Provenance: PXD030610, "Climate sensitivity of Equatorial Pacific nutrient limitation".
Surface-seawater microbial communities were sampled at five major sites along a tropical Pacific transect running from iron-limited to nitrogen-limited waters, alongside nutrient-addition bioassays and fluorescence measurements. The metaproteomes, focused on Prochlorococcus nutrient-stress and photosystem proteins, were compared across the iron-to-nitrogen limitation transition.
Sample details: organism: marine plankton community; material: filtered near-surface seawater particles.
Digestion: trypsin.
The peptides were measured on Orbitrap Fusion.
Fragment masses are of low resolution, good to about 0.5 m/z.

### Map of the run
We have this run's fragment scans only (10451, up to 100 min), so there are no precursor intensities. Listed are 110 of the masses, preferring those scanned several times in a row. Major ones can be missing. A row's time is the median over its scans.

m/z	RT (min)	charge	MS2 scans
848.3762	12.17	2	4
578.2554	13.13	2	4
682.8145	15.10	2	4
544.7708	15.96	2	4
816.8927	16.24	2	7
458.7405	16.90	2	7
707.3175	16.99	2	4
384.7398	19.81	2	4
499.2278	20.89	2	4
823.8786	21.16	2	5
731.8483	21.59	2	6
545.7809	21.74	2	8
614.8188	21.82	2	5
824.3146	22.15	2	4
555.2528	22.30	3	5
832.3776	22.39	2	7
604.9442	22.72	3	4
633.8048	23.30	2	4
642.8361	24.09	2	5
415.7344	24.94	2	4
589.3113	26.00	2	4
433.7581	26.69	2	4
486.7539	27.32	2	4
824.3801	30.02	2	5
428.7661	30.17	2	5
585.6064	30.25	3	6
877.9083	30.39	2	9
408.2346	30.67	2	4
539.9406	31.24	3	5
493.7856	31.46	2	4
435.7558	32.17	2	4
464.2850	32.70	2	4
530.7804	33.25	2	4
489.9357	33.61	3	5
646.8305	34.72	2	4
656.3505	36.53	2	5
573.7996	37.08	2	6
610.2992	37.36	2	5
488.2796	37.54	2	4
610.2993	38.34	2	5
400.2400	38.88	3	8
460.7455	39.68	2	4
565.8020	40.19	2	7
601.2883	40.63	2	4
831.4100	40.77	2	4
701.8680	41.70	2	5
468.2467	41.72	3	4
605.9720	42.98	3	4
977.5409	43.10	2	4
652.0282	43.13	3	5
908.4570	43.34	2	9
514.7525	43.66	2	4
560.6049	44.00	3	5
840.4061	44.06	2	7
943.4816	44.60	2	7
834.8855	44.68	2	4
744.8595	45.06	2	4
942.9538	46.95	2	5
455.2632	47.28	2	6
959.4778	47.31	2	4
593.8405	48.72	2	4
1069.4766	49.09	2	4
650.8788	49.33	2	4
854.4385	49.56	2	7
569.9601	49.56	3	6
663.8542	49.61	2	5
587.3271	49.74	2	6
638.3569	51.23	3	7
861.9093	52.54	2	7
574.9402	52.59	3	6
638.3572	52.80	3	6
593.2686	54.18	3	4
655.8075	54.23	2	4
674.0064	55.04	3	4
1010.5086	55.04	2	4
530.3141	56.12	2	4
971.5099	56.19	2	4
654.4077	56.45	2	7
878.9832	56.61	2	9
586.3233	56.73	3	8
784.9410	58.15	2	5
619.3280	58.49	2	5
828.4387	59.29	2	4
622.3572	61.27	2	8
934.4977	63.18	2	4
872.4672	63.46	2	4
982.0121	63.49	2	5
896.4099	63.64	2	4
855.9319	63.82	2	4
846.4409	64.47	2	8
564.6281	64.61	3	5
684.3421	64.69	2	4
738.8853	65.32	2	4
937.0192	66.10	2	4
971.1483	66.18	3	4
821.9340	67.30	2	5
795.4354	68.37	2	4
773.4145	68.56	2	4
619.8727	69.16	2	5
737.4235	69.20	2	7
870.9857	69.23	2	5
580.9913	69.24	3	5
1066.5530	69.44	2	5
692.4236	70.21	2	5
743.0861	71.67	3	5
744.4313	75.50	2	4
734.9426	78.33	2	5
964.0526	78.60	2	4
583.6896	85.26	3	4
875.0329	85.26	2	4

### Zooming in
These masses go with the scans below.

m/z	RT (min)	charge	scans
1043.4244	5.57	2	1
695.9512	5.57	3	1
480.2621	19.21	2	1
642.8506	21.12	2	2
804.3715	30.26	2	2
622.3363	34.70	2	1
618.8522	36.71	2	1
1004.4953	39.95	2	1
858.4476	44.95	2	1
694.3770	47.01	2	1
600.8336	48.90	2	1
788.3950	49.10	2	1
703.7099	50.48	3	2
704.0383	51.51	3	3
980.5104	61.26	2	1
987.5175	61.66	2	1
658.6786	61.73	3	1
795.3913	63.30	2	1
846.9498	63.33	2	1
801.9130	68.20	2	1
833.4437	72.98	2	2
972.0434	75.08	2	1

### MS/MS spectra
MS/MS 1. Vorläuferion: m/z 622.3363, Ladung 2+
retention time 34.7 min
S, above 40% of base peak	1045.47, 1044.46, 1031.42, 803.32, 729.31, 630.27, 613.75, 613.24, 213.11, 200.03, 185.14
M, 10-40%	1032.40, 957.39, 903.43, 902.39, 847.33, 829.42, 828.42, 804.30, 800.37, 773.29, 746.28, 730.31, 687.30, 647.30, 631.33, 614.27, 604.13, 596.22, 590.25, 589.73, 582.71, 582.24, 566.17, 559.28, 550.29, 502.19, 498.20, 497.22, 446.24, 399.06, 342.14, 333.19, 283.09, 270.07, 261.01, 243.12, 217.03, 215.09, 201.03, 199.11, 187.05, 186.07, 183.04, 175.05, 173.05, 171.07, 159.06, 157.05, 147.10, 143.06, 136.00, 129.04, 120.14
Potential peptides:
* QASEVVALEAAR - 99%
Ion assignments: 157.05 y(1)-H2O; 175.05 y(1); 183.04 b(2)-NH3; 200.03 b(2); 270.07 b(3)-NH3; 399.06 b(4)-NH3; 446.24 y(4); 497.22 b(5)-H2O; 498.20 b(5)-NH3; 559.28 y(5); 596.22 b(6)-H2O; 613.24 parent-H2O 2+; 630.27 y(6); 631.33 y(6) 13C; 729.31 y(7); 730.31 y(7) 13C; 828.42 y(8); 829.42 y(8) 13C; 957.39 y(9); 1044.46 y(10)

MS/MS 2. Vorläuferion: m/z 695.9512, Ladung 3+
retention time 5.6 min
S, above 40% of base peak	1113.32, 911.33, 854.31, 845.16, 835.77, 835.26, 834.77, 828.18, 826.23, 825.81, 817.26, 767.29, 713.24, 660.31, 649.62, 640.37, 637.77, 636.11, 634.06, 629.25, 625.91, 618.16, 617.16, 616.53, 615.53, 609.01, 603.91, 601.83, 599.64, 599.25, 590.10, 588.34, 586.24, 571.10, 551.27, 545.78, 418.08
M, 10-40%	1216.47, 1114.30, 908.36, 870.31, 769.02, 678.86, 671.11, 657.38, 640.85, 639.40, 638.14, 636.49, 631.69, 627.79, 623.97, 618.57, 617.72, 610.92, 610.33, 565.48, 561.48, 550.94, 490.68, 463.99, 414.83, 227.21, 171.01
Potential peptides:
* SDNTPESNQDSGSDTSSETK - 90%
Ion assignments: 418.08 b(4); 551.27 y(5); 588.34 b(11) 2+; 617.16 b(12) 2+; 660.31 b(13) 2+; 767.29 y(7); 834.77 y(16) 2+; 854.31 y(8); 911.33 y(9); 1113.32 y(11); 1114.30 y(11) 13C

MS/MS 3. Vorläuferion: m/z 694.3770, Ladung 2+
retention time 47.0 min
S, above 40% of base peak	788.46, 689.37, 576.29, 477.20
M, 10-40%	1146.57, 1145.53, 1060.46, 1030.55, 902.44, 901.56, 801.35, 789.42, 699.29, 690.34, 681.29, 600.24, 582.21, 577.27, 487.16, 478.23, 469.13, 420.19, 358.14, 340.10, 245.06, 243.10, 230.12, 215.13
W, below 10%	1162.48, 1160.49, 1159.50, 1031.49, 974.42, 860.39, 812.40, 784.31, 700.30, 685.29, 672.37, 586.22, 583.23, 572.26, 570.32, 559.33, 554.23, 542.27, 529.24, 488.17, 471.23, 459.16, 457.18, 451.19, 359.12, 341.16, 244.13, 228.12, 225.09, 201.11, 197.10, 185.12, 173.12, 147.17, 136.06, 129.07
Potential peptides: unassigned

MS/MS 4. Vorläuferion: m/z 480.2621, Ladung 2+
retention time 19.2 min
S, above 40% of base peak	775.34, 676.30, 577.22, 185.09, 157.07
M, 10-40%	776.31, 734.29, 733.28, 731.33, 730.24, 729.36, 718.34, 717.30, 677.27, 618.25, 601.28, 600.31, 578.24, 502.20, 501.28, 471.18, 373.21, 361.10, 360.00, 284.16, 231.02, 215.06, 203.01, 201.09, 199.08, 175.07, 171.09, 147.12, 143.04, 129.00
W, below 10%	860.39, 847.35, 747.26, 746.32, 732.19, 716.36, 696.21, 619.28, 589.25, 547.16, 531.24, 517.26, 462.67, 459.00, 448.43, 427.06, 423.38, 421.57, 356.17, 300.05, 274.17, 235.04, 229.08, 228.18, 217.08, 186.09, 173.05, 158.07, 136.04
Potential peptides: unknown

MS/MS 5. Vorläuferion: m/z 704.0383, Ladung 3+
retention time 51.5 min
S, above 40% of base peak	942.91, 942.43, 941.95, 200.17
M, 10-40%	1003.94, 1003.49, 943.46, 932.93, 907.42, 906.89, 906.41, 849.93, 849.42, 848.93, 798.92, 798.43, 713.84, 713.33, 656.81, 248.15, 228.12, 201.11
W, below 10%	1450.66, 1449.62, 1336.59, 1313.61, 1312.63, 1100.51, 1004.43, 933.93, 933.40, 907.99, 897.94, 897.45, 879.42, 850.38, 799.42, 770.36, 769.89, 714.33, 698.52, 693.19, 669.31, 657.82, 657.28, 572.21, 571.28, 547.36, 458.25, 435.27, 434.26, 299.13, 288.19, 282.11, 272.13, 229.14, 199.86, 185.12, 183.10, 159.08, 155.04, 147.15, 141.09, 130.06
Potential peptides:
* NIADTGILPDRGPN[Deamidated]QIWTK - 60%
* NIADTGILPDRGPNQ[Deamidated]IWTK - 30%
Ion assignments (top candidate): 130.06 y(1)-NH3; 147.15 y(1); 159.08 W immonium; 200.17 a(2); 228.12 b(2); 248.15 y(2); 282.11 b(3)-NH3; 299.13 b(3); 434.26 y(3); 435.27 y(3) 13C; 547.36 y(4); 656.81 y(11) 2+; 713.33 y(12) 2+; 769.89 y(13) 2+; 798.92 y(14) 2+; 848.93 y(15) 2+; 897.45 y(16)-H2O 2+; 906.41 y(16) 2+; 932.93 y(17)-H2O 2+; 941.95 y(17) 2+; 1100.51 y(9); 1312.63 y(11); 1313.61 y(11) 13C

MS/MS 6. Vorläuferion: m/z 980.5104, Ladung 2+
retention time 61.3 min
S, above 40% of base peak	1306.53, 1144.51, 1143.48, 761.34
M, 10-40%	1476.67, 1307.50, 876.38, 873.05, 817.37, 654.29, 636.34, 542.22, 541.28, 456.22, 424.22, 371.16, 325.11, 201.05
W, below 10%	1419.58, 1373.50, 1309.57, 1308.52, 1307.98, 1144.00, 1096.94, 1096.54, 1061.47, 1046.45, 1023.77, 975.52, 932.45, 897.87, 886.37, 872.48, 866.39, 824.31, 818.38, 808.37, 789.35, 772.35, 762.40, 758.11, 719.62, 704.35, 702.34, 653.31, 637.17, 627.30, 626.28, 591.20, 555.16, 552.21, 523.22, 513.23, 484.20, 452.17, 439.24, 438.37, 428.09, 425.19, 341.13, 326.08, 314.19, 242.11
Potential peptides:
* GIAELGIYPAVDPLDSSSR - 99%
Ion assignments: 242.11 b(3); 371.16 b(4); 456.22 a(5); 484.20 b(5); 513.23 a(6); 523.22 b(6)-H2O; 541.28 b(6); 626.28 a(7); 636.34 b(7)-H2O; 637.17 b(7)-H2O 13C; 654.29 b(7); 761.34 y(7); 762.40 y(7) 13C; 789.35 a(8); 817.37 b(8); 818.38 b(8) 13C; 876.38 y(8); 975.52 y(9); 1046.45 y(10); 1143.48 y(11); 1306.53 y(12); 1307.50 y(12) 13C; 1419.58 y(13); 1476.67 y(14)

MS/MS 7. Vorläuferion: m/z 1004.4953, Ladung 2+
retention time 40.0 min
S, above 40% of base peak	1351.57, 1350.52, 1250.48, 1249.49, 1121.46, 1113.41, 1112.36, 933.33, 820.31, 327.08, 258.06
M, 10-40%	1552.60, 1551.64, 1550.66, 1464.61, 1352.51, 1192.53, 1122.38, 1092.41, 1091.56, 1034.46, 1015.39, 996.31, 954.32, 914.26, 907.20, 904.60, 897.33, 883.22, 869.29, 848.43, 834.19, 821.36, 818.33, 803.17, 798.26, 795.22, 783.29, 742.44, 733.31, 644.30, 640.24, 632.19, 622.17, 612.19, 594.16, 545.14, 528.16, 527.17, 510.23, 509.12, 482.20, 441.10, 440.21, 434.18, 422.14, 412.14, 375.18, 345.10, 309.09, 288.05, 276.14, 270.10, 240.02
Potential peptides:
* EQSISITGASTLSDNEVEK - 99%
Ion assignments: 240.02 b(2)-H2O; 258.06 b(2); 276.14 y(2); 327.08 b(3)-H2O; 345.10 b(3); 375.18 y(3); 440.21 b(4)-H2O; 527.17 b(5)-H2O; 545.14 b(5); 640.24 b(6)-H2O; 733.31 y(6); 742.44 b(7)-NH3; 798.26 b(8)-H2O; 820.31 y(7); 821.36 y(7) 13C; 869.29 b(9)-H2O; 933.33 y(8); 1034.46 y(9); 1121.46 y(10); 1122.38 y(10) 13C; 1192.53 y(11); 1249.49 y(12); 1250.48 y(12) 13C; 1350.52 y(13); 1351.57 y(13) 13C; 1550.66 y(15); 1551.64 y(15) 13C

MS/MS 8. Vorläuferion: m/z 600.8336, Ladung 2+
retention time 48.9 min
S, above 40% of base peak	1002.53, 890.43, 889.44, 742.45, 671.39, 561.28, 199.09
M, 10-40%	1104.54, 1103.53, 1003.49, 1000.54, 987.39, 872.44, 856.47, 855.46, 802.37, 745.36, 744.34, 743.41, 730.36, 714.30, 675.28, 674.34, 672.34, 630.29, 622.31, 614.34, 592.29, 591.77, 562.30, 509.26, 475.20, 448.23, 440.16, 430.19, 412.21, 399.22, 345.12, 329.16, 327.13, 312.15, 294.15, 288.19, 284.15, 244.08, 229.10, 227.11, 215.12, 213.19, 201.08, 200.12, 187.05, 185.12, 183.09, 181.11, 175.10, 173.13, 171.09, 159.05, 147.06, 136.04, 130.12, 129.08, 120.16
Potential peptides:
* PTISQLIGSER - 99%
Ion assignments: 171.09 a(2); 175.10 y(1); 181.11 b(2)-H2O; 199.09 b(2); 284.15 a(3); 294.15 b(3)-H2O; 312.15 b(3); 399.22 b(4); 430.19 y(4)-H2O; 448.23 y(4); 509.26 b(5)-H2O; 561.28 y(5); 562.30 y(5) 13C; 591.77 parent-H2O 2+; 622.31 b(6)-H2O; 674.34 y(6); 675.28 y(6) 13C; 802.37 y(7); 872.44 y(8)-NH3; 889.44 y(8); 890.43 y(8) 13C; 1002.53 y(9); 1003.49 y(9) 13C; 1103.53 y(10); 1104.54 y(10) 13C

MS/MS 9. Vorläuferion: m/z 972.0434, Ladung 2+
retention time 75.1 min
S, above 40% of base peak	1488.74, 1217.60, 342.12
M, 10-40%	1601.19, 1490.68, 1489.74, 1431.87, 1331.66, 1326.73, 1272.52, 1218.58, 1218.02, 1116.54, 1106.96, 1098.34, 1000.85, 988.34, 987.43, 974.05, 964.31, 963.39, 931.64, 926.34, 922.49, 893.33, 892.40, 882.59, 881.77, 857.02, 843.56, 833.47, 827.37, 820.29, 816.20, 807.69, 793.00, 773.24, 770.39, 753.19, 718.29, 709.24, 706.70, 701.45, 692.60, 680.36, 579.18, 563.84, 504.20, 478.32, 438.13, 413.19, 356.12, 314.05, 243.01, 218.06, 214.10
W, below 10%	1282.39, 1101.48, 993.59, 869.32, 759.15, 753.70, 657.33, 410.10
Potential peptides:
* VNQIGTLTETLEAIELAK - 99%
Ion assignments: 214.10 b(2); 218.06 y(2); 314.05 a(3) or y(3)-NH3; 342.12 b(3); 438.13 b(4)-NH3; 709.24 b(7)-NH3; 773.24 y(7); 827.37 b(8); 922.49 y(17) 2+; 987.43 y(9); 1116.54 y(10); 1217.60 y(11); 1431.87 y(13); 1488.74 y(14); 1489.74 y(14) 13C

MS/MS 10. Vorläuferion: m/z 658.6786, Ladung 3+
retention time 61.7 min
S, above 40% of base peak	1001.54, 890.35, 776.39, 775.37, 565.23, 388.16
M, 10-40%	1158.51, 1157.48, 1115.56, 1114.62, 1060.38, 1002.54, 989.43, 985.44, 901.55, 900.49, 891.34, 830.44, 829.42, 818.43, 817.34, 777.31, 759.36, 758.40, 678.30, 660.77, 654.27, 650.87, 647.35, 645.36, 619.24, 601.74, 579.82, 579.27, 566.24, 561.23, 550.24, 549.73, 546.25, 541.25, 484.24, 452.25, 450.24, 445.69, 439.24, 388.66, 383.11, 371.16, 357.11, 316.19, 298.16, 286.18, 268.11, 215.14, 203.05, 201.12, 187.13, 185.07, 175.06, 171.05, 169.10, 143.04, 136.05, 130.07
Potential peptides: unidentified

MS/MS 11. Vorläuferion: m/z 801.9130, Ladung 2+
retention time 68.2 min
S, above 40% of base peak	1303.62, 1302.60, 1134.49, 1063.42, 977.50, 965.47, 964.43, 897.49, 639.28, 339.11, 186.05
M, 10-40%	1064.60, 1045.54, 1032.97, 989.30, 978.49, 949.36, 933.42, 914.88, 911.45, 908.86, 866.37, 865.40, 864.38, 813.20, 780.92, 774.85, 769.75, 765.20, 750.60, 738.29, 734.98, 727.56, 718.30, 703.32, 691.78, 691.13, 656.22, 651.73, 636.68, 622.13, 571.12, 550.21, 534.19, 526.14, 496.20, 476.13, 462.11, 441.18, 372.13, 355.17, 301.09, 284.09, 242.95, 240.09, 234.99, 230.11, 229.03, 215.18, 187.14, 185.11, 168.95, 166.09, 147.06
Potential peptides:
* NADPAAVVFDAINSAK - 99%
Ion assignments: 147.06 y(1); 168.95 b(2)-NH3; 186.05 b(2); 284.09 b(3)-NH3; 301.09 b(3); 441.18 a(5); 622.13 b(7)-NH3; 639.28 b(7); 651.73 y(13) 2+; 718.30 y(7); 738.29 b(8); 865.40 y(8); 964.43 y(9); 965.47 y(9) 13C; 1045.54 y(10)-H2O; 1063.42 y(10); 1064.60 y(10) 13C; 1134.49 y(11); 1302.60 y(13)

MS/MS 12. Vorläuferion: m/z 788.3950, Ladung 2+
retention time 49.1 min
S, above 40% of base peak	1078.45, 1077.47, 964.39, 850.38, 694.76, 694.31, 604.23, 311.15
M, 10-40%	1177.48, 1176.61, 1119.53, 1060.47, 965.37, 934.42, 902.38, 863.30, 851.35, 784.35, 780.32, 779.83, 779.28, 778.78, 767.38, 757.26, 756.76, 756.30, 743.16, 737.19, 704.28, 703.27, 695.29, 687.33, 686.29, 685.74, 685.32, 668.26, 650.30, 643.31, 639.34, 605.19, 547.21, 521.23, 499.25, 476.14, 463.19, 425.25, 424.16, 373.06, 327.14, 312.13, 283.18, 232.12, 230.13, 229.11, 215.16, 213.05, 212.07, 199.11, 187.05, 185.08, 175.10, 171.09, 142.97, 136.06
Potential peptides:
* STPNVINFVGAEDGR - 99%
Ion assignments: 171.09 b(2)-H2O; 175.10 y(1); 232.12 y(2); 476.14 y(4); 499.25 b(5); 547.21 y(5); 604.23 y(6); 605.19 y(6) 13C; 685.32 y(7)-H2O or y(13)-H2O 2+; 686.29 y(7)-NH3; 694.31 y(13) 2+; 703.27 y(7); 704.28 y(7) 13C; 779.28 parent-H2O 2+; 850.38 y(8); 851.35 y(8) 13C; 964.39 y(9); 965.37 y(9) 13C; 1060.47 y(10)-NH3; 1077.47 y(10); 1078.45 y(10) 13C; 1176.61 y(11)

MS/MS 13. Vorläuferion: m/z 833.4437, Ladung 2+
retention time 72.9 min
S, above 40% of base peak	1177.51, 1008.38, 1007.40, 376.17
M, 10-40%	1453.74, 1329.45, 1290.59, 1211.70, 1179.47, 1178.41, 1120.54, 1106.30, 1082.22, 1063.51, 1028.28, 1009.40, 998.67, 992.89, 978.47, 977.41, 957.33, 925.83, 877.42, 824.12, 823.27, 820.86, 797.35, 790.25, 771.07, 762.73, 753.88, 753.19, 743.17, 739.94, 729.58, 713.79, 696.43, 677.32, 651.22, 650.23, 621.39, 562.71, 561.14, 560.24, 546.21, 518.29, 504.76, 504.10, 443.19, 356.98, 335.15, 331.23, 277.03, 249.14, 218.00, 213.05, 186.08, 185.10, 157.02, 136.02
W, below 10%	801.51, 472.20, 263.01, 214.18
Potential peptides:
* IVYLGLPLFSDDDAK - 99%
Ion assignments: 136.02 Y immonium; 185.10 a(2); 213.05 b(2); 218.00 y(2); 376.17 b(3); 504.10 y(9) 2+; 518.29 a(5); 546.21 b(5); 650.23 y(6); 797.35 y(7); 1007.40 y(9); 1008.38 y(9) 13C; 1120.54 y(10); 1177.51 y(11); 1178.41 y(11) 13C; 1290.59 y(12); 1453.74 y(13)

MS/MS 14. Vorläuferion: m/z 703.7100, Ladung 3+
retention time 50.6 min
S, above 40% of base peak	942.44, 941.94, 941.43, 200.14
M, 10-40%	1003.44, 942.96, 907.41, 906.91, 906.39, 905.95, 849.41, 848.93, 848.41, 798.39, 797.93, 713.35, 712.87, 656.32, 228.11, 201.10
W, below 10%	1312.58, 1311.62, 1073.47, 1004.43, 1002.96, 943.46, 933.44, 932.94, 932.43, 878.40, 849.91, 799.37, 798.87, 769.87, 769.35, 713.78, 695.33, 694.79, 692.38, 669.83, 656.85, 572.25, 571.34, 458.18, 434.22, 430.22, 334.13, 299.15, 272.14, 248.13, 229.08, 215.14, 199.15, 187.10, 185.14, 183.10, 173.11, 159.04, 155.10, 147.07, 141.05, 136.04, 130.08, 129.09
Potential peptides:
* NIADTGILPDRGPNQIWTK - 99%
Ion assignments: 129.09 y(1)-H2O; 130.08 y(1)-NH3; 147.07 y(1); 159.04 W immonium; 200.14 a(2); 228.11 b(2); 248.13 y(2); 299.15 b(3); 434.22 y(3); 656.32 y(11) 2+; 712.87 y(12) 2+; 769.35 y(13) 2+; 797.93 y(14) 2+; 798.39 b(8); 848.93 y(15) 2+; 905.95 y(16) 2+; 932.43 y(17)-H2O 2+; 941.94 y(17) 2+; 1311.62 y(11)

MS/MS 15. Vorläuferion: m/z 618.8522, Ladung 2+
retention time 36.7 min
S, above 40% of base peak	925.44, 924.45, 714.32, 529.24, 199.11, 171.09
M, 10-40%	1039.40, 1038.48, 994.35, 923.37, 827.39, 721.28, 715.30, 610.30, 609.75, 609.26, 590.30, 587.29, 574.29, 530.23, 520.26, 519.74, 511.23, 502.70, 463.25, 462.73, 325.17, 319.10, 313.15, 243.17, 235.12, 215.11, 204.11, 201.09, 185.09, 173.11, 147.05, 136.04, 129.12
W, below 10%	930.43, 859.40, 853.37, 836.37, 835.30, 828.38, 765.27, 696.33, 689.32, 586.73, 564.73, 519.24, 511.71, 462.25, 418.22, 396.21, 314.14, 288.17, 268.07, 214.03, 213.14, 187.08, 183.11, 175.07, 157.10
Potential peptides:
* VVNPLGQPIDGK - 99%
Ion assignments: 129.12 y(1)-H2O; 147.05 y(1); 171.09 a(2); 187.08 y(2)-NH3; 199.11 b(2); 204.11 y(2); 313.15 b(3); 319.10 y(3); 462.73 y(9) 2+; 511.23 y(5)-H2O; 519.74 y(10) 2+; 529.24 y(5); 530.23 y(5) 13C; 609.75 parent-H2O 2+; 696.33 y(7)-H2O; 714.32 y(7); 715.30 y(7) 13C; 827.39 y(8); 828.38 y(8) 13C; 924.45 y(9); 925.44 y(9) 13C; 1038.48 y(10); 1039.40 y(10) 13C

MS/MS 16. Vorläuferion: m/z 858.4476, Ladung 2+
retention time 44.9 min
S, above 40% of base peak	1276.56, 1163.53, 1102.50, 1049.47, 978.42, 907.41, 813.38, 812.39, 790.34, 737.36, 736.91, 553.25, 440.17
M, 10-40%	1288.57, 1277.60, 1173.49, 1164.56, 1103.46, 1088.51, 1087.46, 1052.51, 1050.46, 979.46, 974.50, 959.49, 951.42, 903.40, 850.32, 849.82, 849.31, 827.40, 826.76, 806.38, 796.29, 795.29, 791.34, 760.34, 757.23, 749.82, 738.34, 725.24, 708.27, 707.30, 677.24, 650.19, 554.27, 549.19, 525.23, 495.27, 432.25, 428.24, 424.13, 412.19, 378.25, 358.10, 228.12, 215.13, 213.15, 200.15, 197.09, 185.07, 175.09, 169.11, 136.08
Potential peptides:
* VLNTDAQALIQSSAER - 90%
Ion assignments: 175.09 y(1); 185.07 a(2); 213.15 b(2); 358.10 y(3)-NH3; 428.24 b(4); 525.23 b(5)-H2O; 549.19 y(5); 677.24 y(6); 725.24 b(7)-NH3; 790.34 y(7); 791.34 y(7) 13C; 795.29 b(8)-H2O; 849.31 parent-H2O 2+; 903.40 y(8); 974.50 y(9); 1102.50 y(10); 1103.46 y(10) 13C; 1173.49 y(11); 1288.57 y(12)

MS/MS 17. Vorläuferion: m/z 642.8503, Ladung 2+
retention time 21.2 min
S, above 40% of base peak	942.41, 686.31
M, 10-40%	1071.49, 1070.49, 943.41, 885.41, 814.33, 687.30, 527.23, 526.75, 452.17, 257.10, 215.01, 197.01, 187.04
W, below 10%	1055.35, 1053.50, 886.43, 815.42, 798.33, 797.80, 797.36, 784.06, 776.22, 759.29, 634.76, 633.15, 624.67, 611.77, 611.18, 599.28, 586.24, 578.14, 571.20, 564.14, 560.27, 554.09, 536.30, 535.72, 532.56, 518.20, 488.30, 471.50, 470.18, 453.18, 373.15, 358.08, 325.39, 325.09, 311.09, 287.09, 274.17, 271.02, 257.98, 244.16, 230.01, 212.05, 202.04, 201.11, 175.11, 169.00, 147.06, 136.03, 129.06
Potential peptides:
* LTQGAQPTDVVR - 99%
Ion assignments: 175.11 y(1); 187.04 a(2); 197.01 b(2)-H2O; 215.01 b(2); 257.10 y(2)-NH3; 274.17 y(2); 325.09 b(3)-H2O; 373.15 y(3); 470.18 y(4)-H2O; 488.30 y(4); 526.75 y(10)-H2O 2+; 535.72 y(10) 2+; 586.24 y(11) 2+; 599.28 b(6); 686.31 y(6); 687.30 y(6) 13C; 814.33 y(7); 815.42 y(7) 13C; 885.41 y(8); 886.43 y(8) 13C; 942.41 y(9); 943.41 y(9) 13C; 1053.50 y(10)-NH3; 1070.49 y(10)

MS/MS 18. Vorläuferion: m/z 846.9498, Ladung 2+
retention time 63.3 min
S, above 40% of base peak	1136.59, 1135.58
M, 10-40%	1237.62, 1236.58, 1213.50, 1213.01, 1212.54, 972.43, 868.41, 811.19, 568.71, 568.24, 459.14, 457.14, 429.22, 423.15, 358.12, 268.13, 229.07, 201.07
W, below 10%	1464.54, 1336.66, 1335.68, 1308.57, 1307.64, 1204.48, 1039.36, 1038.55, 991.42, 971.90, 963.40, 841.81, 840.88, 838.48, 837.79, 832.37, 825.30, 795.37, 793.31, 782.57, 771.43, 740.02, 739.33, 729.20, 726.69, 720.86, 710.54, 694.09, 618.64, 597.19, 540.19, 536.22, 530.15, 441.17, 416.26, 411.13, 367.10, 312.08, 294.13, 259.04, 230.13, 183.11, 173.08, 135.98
Potential peptides:
* VEEVTPGIGQFEIFK - 99%
Ion assignments: 201.07 a(2); 229.07 b(2); 294.13 y(2); 358.12 b(3); 429.22 a(4); 457.14 b(4); 530.15 a(5); 536.22 y(4); 540.19 b(5)-H2O; 568.71 y(10) 2+; 793.31 y(6)-H2O; 825.30 b(8); 837.79 parent-H2O 2+; 868.41 y(7); 963.40 y(8)-H2O; 1038.55 y(9); 1039.36 y(9) 13C; 1135.58 y(10); 1136.59 y(10) 13C; 1236.58 y(11); 1237.62 y(11) 13C; 1335.68 y(12); 1336.66 y(12) 13C

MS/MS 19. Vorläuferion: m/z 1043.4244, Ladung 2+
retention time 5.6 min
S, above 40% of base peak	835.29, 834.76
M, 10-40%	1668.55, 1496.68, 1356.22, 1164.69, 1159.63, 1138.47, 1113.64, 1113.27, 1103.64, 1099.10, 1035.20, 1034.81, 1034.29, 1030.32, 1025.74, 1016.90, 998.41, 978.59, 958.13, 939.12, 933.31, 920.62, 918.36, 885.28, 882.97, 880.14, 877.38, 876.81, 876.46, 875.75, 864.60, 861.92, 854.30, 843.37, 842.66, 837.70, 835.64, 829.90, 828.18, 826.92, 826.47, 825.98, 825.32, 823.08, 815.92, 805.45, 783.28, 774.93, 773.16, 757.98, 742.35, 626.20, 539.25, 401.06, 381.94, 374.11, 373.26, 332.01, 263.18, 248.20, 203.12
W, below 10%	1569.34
Same neutral mass as scan 2, in a different charge state and at about the same time. Recurring here: scan 2's y(8), y(11) and y(16) 2+.
Potential peptides:
* SDNTPESNQDSGSDTSSETK - 90%
Ion assignments: 203.12 b(2); 248.20 y(2); 401.06 b(4)-NH3; 626.20 b(6)-H2O; 828.18 b(8)-NH3; 834.76 y(16) 2+; 854.30 y(8); 885.28 y(17) 2+; 998.41 y(10); 1034.29 parent-H2O 2+; 1113.27 y(11); 1668.55 y(16)

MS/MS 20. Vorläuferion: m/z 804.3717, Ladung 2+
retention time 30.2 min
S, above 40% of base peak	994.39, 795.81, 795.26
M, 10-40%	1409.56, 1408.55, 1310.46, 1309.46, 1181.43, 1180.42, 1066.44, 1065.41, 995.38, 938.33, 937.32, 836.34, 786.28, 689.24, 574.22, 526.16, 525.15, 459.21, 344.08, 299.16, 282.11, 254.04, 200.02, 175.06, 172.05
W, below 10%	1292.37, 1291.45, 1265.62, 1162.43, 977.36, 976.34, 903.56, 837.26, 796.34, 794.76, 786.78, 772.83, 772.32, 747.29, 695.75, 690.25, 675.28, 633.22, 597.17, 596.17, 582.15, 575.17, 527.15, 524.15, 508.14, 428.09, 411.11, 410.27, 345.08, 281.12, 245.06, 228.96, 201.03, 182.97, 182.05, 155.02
Potential peptides:
* QAVEDAGTFDDNAVR - 99%
Ion assignments: 172.05 a(2); 175.06 y(1); 182.05 b(2)-H2O; 200.02 b(2); 281.12 b(3)-H2O; 282.11 b(3)-NH3; 299.16 b(3); 428.09 b(4); 459.21 y(4); 524.15 y(10)-H2O 2+; 525.15 b(5)-H2O; 526.16 b(5)-NH3; 527.15 b(5)-NH3 13C; 574.22 y(5); 575.17 y(5) 13C; 596.17 b(6)-H2O; 689.24 y(6); 690.25 y(6) 13C; 695.75 y(13)-H2O 2+; 772.32 b(8); 795.26 parent-H2O 2+; 836.34 y(7); 837.26 y(7) 13C; 937.32 y(8); 976.34 y(9)-H2O; 994.39 y(9); 995.38 y(9) 13C; 1065.41 y(10); 1066.44 y(10) 13C; 1162.43 y(11)-H2O; 1180.42 y(11); 1181.43 y(11) 13C; 1291.45 y(12)-H2O; 1309.46 y(12); 1310.46 y(12) 13C; 1408.55 y(13); 1409.56 y(13) 13C

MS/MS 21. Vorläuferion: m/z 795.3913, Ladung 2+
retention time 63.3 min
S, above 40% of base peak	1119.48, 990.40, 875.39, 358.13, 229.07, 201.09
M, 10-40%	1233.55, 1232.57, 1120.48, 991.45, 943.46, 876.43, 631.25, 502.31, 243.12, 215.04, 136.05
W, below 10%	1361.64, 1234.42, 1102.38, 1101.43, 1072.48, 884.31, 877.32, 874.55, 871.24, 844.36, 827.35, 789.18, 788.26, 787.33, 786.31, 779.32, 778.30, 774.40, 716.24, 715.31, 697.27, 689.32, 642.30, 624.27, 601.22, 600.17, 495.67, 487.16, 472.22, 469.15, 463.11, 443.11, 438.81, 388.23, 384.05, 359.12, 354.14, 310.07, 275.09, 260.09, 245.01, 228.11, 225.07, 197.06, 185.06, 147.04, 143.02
Potential peptides:
* EIDLEDPFENIGAK - 99%
Ion assignments: 147.04 y(1); 201.09 y(2)-NH3; 215.04 a(2); 225.07 b(2)-H2O; 243.12 b(2); 275.09 y(3); 358.13 b(3); 359.12 b(3) 13C; 388.23 y(4); 443.11 a(4); 495.67 y(9) 2+; 502.31 y(5); 600.17 b(5); 631.25 y(6); 697.27 b(6)-H2O; 715.31 b(6); 778.30 y(7); 786.31 parent-H2O 2+; 875.39 y(8); 876.43 y(8) 13C; 990.40 y(9); 991.45 y(9) 13C; 1101.43 y(10)-H2O; 1119.48 y(10); 1120.48 y(10) 13C; 1232.57 y(11); 1233.55 y(11) 13C

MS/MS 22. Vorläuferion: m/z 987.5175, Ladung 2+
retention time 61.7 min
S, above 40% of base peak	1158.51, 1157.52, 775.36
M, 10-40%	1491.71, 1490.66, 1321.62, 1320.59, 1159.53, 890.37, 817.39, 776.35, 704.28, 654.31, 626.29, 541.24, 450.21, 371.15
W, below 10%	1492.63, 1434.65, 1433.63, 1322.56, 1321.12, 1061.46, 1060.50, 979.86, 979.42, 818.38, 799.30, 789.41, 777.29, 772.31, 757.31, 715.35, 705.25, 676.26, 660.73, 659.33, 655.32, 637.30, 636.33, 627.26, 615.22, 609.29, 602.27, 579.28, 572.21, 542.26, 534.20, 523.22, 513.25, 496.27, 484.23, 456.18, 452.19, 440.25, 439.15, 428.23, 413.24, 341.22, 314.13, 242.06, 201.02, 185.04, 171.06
Against scan 6, this peptide measures about 14.01 Da heavier. Shared peaks include scan 6's b(3), b(4), b(5), b(6), b(7) and b(8). Moved by the same mass: that scan's y(7) to 775.36, y(8) to 890.37, y(10) to 1060.50, y(11) to 1157.52, y(12) to 1320.59.
Potential peptides:
* GIAELGIYPAVDPLDSSSR[Methyl] - 55%
* GIAELGIYPAVDPLD[Methyl]SSSR - 30%
* anything else - 15%
Ion assignments (top candidate): 242.06 b(3); 371.15 b(4); 450.21 y(4); 456.18 a(5); 484.23 b(5); 513.25 a(6); 523.22 b(6)-H2O; 541.24 b(6); 542.26 b(6) 13C; 579.28 y(11) 2+; 626.29 a(7); 636.33 b(7)-H2O; 654.31 b(7); 655.32 b(7) 13C; 660.73 y(12) 2+; 757.31 y(7)-H2O; 775.36 y(7); 776.35 y(7) 13C; 789.41 a(8); 799.30 b(8)-H2O; 817.39 b(8); 818.38 b(8) 13C; 890.37 y(8); 1060.50 y(10); 1061.46 y(10) 13C; 1157.52 y(11); 1158.51 y(11) 13C; 1320.59 y(12); 1433.63 y(13); 1434.65 y(13) 13C; 1490.66 y(14); 1491.71 y(14) 13C

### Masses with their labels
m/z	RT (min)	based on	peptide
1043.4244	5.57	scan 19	SDNTPESNQDSGSDTSSETK
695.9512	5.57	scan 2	SDNTPESNQDSGSDTSSETK
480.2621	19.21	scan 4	unassigned
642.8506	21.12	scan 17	LTQGAQPTDVVR
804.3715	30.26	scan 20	QAVEDAGTFDDNAVR
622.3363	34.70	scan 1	QASEVVALEAAR
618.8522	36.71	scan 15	VVNPLGQPIDGK
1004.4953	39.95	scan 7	EQSISITGASTLSDNEVEK
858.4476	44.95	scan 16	VLNTDAQALIQSSAER
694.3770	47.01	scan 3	unassigned
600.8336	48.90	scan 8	PTISQLIGSER
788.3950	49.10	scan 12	STPNVINFVGAEDGR
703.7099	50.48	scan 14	NIADTGILPDRGPNQIWTK
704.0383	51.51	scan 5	NIADTGILPDRGPN[Deamidated]QIWTK (site uncertain)
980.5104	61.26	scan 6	GIAELGIYPAVDPLDSSSR
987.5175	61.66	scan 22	GIAELGIYPAVDPLDSSSR[Methyl] (site uncertain)
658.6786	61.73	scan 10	unassigned
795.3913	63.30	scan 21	EIDLEDPFENIGAK
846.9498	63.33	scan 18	VEEVTPGIGQFEIFK
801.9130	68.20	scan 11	NADPAAVVFDAINSAK
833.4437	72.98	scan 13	IVYLGLPLFSDDDAK
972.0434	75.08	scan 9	VNQIGTLTETLEAIELAK